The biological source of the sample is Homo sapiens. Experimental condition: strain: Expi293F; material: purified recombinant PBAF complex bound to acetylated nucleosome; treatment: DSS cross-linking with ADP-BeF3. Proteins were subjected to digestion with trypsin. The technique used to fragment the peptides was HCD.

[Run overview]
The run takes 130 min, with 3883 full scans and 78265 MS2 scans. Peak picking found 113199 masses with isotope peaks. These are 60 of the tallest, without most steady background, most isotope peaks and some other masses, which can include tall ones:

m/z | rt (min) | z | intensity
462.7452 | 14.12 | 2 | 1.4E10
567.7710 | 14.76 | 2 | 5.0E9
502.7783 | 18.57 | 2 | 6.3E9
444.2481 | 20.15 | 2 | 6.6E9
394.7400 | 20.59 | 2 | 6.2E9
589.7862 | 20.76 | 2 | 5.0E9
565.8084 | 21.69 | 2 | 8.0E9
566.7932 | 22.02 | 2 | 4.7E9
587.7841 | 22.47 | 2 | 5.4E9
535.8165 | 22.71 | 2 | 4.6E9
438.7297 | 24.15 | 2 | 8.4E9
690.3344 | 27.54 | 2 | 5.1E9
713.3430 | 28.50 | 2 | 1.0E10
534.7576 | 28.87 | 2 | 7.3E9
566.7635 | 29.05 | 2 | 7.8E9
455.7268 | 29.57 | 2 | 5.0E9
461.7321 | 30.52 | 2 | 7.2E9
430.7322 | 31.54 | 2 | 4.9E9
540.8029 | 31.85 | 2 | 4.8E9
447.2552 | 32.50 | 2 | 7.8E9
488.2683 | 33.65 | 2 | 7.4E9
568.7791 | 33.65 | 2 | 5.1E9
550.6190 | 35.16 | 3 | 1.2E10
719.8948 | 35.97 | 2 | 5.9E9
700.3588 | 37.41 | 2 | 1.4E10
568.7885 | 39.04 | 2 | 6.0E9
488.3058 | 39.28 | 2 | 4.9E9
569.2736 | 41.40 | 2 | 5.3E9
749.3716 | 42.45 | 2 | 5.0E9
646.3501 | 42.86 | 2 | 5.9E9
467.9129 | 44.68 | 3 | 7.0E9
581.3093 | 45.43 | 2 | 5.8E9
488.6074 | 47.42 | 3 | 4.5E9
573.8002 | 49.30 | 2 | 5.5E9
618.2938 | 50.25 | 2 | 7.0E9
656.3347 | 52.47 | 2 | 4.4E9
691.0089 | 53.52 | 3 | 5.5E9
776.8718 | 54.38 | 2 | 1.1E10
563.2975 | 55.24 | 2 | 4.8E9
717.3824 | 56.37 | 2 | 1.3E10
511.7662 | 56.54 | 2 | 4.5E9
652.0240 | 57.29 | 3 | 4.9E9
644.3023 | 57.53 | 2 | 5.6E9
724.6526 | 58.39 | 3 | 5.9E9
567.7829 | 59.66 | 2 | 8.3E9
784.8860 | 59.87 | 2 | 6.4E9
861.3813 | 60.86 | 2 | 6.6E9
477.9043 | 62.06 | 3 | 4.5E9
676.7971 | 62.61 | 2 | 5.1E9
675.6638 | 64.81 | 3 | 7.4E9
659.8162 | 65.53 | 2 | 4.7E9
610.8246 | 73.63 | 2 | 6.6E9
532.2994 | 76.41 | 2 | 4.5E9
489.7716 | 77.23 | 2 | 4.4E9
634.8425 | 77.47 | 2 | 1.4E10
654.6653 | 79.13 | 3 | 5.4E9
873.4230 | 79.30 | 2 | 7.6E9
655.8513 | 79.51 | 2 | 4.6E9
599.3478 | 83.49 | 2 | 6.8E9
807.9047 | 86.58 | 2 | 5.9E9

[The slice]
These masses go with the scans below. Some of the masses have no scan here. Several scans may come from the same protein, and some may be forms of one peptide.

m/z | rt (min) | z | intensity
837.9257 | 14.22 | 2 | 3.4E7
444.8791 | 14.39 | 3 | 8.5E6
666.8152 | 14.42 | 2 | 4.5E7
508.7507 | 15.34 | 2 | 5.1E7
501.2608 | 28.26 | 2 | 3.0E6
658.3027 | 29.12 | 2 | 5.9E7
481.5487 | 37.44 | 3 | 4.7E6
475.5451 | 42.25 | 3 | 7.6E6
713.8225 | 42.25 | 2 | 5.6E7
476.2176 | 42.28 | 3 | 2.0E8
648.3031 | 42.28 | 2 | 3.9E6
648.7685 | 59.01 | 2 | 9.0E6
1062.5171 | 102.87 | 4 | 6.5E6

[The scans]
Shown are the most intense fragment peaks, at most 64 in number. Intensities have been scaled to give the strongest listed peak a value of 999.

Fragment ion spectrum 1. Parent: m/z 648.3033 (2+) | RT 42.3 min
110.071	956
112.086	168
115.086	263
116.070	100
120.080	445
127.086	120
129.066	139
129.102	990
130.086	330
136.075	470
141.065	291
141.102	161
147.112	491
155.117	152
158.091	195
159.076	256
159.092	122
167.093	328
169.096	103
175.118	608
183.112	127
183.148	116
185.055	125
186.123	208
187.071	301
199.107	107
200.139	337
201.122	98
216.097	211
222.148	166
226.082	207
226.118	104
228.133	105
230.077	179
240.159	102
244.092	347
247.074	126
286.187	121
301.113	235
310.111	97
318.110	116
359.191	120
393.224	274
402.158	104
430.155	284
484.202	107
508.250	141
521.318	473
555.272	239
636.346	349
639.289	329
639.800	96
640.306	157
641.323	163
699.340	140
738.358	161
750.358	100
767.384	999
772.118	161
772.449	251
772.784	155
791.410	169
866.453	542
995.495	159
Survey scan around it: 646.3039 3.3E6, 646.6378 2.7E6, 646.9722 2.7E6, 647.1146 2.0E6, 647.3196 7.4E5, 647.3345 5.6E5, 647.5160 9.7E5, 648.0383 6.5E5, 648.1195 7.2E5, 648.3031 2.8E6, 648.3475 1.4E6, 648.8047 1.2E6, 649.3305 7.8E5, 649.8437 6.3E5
Marked peaks:
  147.112 y1 +K
  521.318 y4 +AFR
  636.346 y5 +D
  767.384 y6 +M
  866.453 y7 +V
  995.495 y8 +E
  555.272 y9 2+ +N
  187.071 b2 +AD
  301.113 b3 +N
  430.155 b4 +E
  129.102 y1-H2O
  130.086 y1-NH3
  286.187 y2-NH3
  750.358 y6-NH3
  159.076 a2
  402.158 a4
  318.110 int. MDA
  112.086 immonium R-NH3
  120.080 immonium F
Rank 1: ADNEVMDAFRK, probability 0.99
Protein: Transcriptional adapter 3 (TADA3, O75528)

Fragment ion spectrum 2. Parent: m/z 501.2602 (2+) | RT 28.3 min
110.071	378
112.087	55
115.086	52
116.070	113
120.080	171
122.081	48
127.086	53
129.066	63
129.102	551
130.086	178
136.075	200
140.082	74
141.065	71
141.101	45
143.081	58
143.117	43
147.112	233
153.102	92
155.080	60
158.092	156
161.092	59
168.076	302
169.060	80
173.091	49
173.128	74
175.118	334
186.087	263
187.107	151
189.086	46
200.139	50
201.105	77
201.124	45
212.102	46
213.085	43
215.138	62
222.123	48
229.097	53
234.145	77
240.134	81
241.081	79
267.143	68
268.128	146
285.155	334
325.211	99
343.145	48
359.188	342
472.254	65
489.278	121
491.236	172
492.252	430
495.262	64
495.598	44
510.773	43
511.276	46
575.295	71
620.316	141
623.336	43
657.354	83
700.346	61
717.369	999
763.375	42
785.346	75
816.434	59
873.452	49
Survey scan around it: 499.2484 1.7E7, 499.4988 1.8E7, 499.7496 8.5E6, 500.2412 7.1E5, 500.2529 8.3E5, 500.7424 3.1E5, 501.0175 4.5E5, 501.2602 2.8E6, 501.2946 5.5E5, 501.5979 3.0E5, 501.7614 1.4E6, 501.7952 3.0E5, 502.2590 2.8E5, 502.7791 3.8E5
Marked peaks:
  175.118 y1 +R
  489.278 y4 +NSL
  620.316 y5 +M
  717.369 y6 +P
  359.188 y6 2+
  816.434 y7 +V
  873.452 y8 +G
  186.087 b2 +QG
  285.155 b3 +V
  472.254 y4-NH3
  700.346 y6-NH3
  168.076 b2-H2O
  169.060 b2-NH3
  267.143 b3-H2O
  268.128 b3-NH3
  158.092 a2
  492.252 precursor-H2O 2+
  173.128 int. SL-CO
  201.124 int. SL
  112.087 immonium R-NH3
Rank 1: QGVPMNSLR, probability 0.99
Protein: Small ubiquitin-related modifier 1 (SUMO1, P63165)

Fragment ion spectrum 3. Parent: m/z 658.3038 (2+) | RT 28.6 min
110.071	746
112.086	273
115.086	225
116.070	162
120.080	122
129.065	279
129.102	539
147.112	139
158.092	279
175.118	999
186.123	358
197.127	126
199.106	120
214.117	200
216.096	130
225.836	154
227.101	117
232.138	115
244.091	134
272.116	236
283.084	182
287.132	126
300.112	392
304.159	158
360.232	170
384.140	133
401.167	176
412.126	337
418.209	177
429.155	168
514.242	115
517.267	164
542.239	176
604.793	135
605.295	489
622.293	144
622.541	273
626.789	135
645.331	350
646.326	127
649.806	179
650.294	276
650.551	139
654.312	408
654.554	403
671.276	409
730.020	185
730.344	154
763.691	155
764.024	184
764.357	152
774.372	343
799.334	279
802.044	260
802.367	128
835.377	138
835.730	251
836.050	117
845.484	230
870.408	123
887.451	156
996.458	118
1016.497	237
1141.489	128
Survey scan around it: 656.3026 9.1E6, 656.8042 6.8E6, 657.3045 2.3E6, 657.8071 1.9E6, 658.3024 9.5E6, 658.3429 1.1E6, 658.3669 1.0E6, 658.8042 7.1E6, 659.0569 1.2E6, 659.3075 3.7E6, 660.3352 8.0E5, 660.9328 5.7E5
Marked peaks:
  175.118 y1 +R
  304.159 y2 +E
  418.209 y3 +N
  517.267 y4 +V
  645.331 y5 +Q
  774.372 y6 +E
  887.451 y7 +I
  1016.497 y8 +E
  300.112 b2 +C[Pyro-carbamidomethyl]R
  429.155 b3 +E
  542.239 b4 +I
  671.276 b5 +E
  799.334 b6 +Q
  1141.489 b9 +VNE
  158.092 y1-NH3
  287.132 y2-NH3
  283.084 b2-NH3
  412.126 b3-NH3
  272.116 a2
  401.167 a3
  514.242 a4
  649.806 precursor-NH3 2+
  112.086 immonium R-NH3
Rank 1: C[Pyro-carbamidomethyl]REIEQVNER, probability 0.75
Protein: TCF3 fusion partner (TFPT, P0C1Z6), if the peptide is right

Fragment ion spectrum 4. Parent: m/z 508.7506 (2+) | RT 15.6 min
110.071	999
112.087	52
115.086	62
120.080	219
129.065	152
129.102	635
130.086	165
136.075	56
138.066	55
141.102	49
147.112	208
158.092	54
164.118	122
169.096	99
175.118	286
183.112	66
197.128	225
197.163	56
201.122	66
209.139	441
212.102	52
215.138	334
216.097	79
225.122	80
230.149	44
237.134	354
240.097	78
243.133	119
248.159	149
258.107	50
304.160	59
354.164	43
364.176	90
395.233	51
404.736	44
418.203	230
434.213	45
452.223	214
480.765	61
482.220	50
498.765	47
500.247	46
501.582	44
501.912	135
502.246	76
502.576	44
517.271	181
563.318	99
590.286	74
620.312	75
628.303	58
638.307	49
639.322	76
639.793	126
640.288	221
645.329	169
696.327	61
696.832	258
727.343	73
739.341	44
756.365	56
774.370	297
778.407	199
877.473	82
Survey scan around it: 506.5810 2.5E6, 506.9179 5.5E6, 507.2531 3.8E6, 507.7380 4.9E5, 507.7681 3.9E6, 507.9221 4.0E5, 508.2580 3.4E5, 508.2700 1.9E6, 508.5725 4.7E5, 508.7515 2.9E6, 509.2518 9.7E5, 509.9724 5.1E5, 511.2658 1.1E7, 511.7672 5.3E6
Marked peaks:
  175.118 y1 +R
  304.160 y2 +E
  418.203 y3 +N
  517.271 y4 +V
  645.329 y5 +Q
  774.370 y6 +E
  243.133 b2 +EI
  158.092 y1-NH3
  628.303 y5-NH3
  756.365 y6-H2O
  225.122 b2-H2O
  354.164 b3-H2O
  482.220 b4-H2O
  215.138 a2
  112.087 immonium R-NH3
Rank 1: EIEQVNER, probability 0.99
Protein: TCF3 fusion partner (TFPT, P0C1Z6)
Likely interfering peptide: HVTNPAFTK [z=2] - y1 147.112, b2 237.134, y2 248.159, b4 452.223, y5 563.318, b6 620.312, y7 778.407, y8 877.473

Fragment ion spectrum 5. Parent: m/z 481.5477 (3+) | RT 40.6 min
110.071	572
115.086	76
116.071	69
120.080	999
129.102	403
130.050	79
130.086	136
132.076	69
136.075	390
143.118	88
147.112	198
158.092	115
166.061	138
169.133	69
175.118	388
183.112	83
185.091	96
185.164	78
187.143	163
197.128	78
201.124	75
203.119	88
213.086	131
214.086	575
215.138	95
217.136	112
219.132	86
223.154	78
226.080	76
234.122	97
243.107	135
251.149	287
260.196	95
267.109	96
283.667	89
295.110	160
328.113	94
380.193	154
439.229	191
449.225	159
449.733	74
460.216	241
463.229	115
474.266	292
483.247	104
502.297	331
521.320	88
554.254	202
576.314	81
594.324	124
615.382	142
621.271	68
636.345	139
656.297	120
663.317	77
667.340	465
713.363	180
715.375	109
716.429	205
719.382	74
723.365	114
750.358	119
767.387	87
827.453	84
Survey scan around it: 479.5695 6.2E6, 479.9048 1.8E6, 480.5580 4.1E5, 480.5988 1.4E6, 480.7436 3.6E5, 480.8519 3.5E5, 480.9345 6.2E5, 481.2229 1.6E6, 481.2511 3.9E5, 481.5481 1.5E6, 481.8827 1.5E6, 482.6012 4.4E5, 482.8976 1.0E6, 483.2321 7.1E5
Against scan 1, the neutral mass is about 147.03 Da heavier. Recurring here: that scan's y1, y4, y5 and y6.
Marked peaks:
  147.112 y1 +K
  521.320 y4 +AFR
  636.345 y5 +D
  767.387 y6 +M
  129.102 y1-H2O
  130.086 y1-NH3
  750.358 y6-NH3
  460.216 precursor-CH4SO 3+
  120.080 immonium F
Rank 1: M[Oxidation]ADNEVMDAFRK, probability 0.55; MADNEVM[Oxidation]DAFRK, probability 0.35
The peaks do not settle the modification site.
Protein: Transcriptional adapter 3 (TADA3, O75528)
Likely interfering peptide: IHETIETINQLK [z=3] - b2 251.149, y2 260.196, b3 380.193, y4 502.297, b5 594.324, y5 615.382, y6 716.429, b6 723.365

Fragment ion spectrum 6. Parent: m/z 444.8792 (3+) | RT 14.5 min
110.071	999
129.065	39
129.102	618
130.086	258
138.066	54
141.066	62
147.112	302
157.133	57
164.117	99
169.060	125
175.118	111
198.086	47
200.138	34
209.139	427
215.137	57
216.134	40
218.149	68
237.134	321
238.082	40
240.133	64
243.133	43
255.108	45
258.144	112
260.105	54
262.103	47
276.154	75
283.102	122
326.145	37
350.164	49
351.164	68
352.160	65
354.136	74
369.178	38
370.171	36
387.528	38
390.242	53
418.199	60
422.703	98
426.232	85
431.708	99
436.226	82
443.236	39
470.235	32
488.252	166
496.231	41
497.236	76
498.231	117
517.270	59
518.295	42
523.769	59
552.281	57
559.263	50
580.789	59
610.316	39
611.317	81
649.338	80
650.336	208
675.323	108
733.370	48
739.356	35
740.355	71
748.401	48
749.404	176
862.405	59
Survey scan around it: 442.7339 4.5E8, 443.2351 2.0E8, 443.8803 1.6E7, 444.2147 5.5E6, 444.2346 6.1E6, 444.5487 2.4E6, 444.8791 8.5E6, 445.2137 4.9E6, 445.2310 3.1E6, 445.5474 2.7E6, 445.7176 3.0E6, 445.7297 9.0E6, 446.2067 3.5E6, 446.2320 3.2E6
Relative to scan 4, the neutral mass is about 316.13 Da heavier. Recurring here: that scan's y1, y3 and y4. Shifted by that mass: that scan's b2 to 559.263 (b4 here).
Marked peaks:
  175.118 y1 +R
  418.199 y3 +NE
  517.270 y4 +V
  559.263 b4
Rank 1: C[Carbamidomethyl]REIEQVNER, probability 0.90
Protein: TCF3 fusion partner (TFPT, P0C1Z6)

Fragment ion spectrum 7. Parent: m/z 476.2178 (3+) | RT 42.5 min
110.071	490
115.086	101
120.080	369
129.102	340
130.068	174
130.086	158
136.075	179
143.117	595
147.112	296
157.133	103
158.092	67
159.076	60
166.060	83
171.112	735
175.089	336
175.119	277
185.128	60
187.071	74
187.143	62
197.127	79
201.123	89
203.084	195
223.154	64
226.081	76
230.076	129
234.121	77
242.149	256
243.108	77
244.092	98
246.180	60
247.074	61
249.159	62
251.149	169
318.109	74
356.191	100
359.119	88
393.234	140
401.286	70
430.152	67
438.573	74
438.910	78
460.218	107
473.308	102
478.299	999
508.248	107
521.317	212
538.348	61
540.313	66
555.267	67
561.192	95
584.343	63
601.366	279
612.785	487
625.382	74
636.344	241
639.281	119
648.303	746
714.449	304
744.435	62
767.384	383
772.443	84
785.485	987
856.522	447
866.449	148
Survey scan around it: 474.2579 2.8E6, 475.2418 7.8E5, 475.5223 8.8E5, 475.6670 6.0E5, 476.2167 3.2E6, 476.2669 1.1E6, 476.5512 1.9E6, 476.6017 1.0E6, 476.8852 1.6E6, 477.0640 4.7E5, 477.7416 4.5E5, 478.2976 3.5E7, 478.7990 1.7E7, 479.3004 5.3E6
Compared with scan 1, this peptide measures about 131.04 Da heavier. The two peak together, so the shorter may have broken off the longer in the ion source. The peaks in common include that scan's y1, y4, y5, y6, y7 and y9 2+. Moved by the same mass: that scan's b2 to 318.109 (b3 here), b4 to 561.192 (b5 here).
Marked peaks:
  147.112 y1 +K
  521.317 y4 +AFR
  636.344 y5 +D
  767.384 y6 +M
  866.449 y7 +V
  555.267 y9 2+ +NE
  612.785 y10 2+ +D
  648.303 y11 2+ +A
  203.084 b2 +MA
  318.109 b3 +D
  561.192 b5 +NE
  129.102 y1-H2O
  130.086 y1-NH3
  175.089 a2
  359.119 int. DNE
  430.152 int. ADNE
  120.080 immonium F
Rank 1: MADNEVMDAFRK, probability 0.99
Protein: Transcriptional adapter 3 (TADA3, O75528)

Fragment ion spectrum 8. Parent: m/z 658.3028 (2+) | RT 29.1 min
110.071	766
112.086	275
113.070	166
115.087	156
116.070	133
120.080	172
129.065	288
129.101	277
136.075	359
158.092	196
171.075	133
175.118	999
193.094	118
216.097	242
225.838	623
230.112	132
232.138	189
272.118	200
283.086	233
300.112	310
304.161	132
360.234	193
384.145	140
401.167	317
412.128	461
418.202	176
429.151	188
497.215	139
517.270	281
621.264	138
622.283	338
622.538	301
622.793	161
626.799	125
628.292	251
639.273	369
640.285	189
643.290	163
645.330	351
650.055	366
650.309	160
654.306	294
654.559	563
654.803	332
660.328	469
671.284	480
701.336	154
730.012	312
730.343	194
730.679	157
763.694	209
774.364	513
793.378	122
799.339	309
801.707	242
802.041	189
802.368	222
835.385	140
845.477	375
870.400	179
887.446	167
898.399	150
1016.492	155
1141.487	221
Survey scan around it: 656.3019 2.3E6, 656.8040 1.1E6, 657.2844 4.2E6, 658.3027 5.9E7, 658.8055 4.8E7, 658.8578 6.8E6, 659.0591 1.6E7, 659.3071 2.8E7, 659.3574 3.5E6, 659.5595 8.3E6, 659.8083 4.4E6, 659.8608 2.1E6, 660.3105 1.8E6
Against scan 6, the neutral mass is about 17.02 Da lighter. Recurring here: scan 6's y1, y3 and y4.
Marked peaks:
  175.118 y1 +R
  304.161 y2 +E
  418.202 y3 +N
  517.270 y4 +V
  645.330 y5 +Q
  774.364 y6 +E
  887.446 y7 +I
  1016.492 y8 +E
  300.112 b2 +C[Pyro-carbamidomethyl]R
  429.151 b3 +E
  671.284 b5 +IE
  799.339 b6 +Q
  898.399 b7 +V
  1141.487 b9 +NE
  158.092 y1-NH3
  628.292 y5-NH3
  283.086 b2-NH3
  412.128 b3-NH3
  272.118 a2
  112.086 immonium R-NH3
Rank 1: C[Pyro-carbamidomethyl]REIEQVNER, probability 0.75
Protein: TCF3 fusion partner (TFPT, P0C1Z6), if the peptide is right

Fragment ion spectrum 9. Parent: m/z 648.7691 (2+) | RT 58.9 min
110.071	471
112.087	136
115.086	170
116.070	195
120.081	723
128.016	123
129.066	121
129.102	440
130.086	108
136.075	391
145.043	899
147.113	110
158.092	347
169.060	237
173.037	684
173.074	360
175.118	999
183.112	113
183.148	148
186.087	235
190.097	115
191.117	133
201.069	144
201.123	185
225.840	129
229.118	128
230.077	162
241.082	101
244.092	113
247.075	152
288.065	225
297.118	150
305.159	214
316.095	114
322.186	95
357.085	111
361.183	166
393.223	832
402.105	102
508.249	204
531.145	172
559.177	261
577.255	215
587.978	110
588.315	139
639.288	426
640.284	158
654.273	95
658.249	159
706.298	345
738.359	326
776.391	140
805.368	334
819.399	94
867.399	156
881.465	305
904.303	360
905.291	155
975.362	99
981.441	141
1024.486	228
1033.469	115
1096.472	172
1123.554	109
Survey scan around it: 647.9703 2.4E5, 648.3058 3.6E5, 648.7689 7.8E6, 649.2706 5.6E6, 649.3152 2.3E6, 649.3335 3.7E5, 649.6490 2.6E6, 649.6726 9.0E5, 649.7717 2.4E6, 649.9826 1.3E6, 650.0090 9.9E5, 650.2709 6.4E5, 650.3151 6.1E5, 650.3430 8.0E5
Marked peaks: no assignments
Rank 1: no confident match

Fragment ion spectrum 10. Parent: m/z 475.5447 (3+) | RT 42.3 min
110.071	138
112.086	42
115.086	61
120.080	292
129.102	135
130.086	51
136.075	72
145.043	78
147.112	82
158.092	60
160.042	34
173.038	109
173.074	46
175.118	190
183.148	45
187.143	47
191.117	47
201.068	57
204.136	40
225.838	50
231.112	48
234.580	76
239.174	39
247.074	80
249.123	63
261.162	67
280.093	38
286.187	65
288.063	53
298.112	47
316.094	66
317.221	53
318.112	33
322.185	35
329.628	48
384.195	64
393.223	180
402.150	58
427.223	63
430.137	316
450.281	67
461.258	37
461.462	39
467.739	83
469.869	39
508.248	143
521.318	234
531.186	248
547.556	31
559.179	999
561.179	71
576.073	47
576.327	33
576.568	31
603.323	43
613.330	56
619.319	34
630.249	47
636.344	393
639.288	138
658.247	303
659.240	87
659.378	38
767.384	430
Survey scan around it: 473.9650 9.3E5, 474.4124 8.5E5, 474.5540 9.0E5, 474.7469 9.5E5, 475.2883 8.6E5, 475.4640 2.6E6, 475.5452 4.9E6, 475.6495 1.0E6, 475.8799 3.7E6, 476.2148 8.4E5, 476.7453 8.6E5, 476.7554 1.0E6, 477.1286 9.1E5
Against scan 7, the neutral mass is about 2.02 Da lighter. Shared peaks include scan 7's y1, y4, y5 and y6. Moved by the same mass: scan 7's b3 to 316.094, b5 to 559.179.
Marked peaks:
  147.112 y1 +K
  450.281 y3 +FR
  521.318 y4 +A
  261.162 y4 2+
  636.344 y5 +D
  767.384 y6 +M
  384.195 y6 2+
  316.094 b3 +M[Oxidation]AD[Dehydrated]
  430.137 b4 +N
  559.179 b5 +E
  658.247 b6 +V
  129.102 y1-H2O
  130.086 y1-NH3
  286.187 y2-NH3
  619.319 y5-NH3
  201.068 b2-H2O
  531.186 a5
  630.249 a6
  469.869 precursor-NH3 3+
  247.074 int. MD
  318.112 int. MDA
  112.086 immonium R-NH3
  120.080 immonium F
Rank 1: M[Oxidation]AD[Dehydrated]NEVMDAFRK, probability 0.70
Protein: Transcriptional adapter 3 (TADA3, O75528), if the peptide is right

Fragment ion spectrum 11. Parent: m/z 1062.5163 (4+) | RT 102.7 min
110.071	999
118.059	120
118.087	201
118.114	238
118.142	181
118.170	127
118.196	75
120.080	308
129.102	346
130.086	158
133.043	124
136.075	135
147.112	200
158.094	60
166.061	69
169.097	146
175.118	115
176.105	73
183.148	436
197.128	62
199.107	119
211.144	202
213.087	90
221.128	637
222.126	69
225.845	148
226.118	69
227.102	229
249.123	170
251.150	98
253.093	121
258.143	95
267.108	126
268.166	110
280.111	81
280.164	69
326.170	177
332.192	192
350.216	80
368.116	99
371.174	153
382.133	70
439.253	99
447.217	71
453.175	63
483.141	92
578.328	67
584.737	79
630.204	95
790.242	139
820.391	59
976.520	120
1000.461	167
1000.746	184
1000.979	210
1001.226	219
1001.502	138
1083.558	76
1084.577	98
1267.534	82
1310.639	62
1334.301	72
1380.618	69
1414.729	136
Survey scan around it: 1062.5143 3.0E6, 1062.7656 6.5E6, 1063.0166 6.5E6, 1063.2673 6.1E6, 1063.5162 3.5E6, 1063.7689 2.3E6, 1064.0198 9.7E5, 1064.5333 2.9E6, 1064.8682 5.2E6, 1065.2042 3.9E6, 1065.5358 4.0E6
Marked peaks: no assignments
Rank 1: not identified

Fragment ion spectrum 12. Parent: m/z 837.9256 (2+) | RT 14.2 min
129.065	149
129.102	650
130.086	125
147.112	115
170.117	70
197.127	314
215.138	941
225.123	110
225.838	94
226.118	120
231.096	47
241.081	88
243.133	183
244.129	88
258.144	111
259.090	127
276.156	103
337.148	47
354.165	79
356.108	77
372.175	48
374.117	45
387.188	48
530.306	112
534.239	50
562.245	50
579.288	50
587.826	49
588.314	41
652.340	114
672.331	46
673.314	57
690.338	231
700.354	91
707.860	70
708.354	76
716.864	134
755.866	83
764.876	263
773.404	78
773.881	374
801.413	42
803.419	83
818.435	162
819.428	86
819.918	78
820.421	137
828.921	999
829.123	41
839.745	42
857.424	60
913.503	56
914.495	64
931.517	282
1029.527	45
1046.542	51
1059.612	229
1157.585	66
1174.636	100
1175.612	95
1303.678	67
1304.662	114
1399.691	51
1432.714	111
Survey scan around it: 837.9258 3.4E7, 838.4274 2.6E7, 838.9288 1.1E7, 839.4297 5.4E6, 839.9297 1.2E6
Marked peaks:
  147.112 y1 +K
  276.156 y2 +E
  1174.636 y9
  587.826 y9 2+
  1303.678 y10 +E
  652.340 y10 2+
  1432.714 y11 +E
  716.864 y11 2+
  243.133 b2 +IE
  372.175 b3 +E
  1399.691 b11
  700.354 b11 2+
  764.876 b12 2+ +E
  129.102 y1-H2O
  130.086 y1-NH3
  258.144 y2-H2O
  387.188 y3-H2O
  707.860 y11-H2O 2+
  708.354 y11-NH3 2+
  225.123 b2-H2O
  354.165 b3-H2O
  755.866 b12-H2O 2+
  215.138 a2
  828.921 precursor-H2O 2+
  231.096 int. EE-CO
  241.081 int. EE-H2O
  259.090 int. EE
Rank 1: IEEEEK[Carbamidomethyl]LSRVEEK, probability 0.25; IEEEE[Carbamidomethyl]KLSRVEEK, probability 0.10
The peaks do not settle the modification site.
Protein: cTAGE family member 15 (CTAGE15, A4D2H0) (or a close relative), if the peptide is right

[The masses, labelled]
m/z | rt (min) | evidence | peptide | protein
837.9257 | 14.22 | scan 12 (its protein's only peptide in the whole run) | IEEEEK[Carbamidomethyl]LSRVEEK (only a guess) | CTAGE15 (or a close relative), if the peptide is right (rests on one peptide)
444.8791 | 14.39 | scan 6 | C[Carbamidomethyl]REIEQVNER | TFPT
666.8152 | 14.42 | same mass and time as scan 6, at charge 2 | C[Carbamidomethyl]REIEQVNER | TFPT
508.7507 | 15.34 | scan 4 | EIEQVNER | TFPT
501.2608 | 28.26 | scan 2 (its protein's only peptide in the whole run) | QGVPMNSLR | SUMO1 (rests on one peptide)
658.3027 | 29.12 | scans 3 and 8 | C[Pyro-carbamidomethyl]REIEQVNER (uncertain) | TFPT, if the peptide is right
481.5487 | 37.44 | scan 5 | M[Oxidation]ADNEVMDAFRK (site uncertain) | TADA3
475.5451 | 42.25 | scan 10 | M[Oxidation]AD[Dehydrated]NEVMDAFRK (uncertain) | TADA3, if the peptide is right
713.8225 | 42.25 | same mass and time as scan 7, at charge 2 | MADNEVMDAFRK | TADA3
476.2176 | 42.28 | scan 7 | MADNEVMDAFRK | TADA3
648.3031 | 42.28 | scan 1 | ADNEVMDAFRK | TADA3
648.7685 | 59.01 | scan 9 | unknown | -
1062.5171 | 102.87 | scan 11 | unknown | -

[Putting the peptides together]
- Scans 1, 5 and 7: 2 peptides of Transcriptional adapter 3 (TADA3, O75528). These scans cover residues 386-397 of its 432 residues. Scan 10 may belong here too.
- Scans 4 and 6: 2 peptides of TCF3 fusion partner (TFPT, P0C1Z6). These scans cover residues 89-98 of its 253 residues. Scans 3 and 8 may belong here too.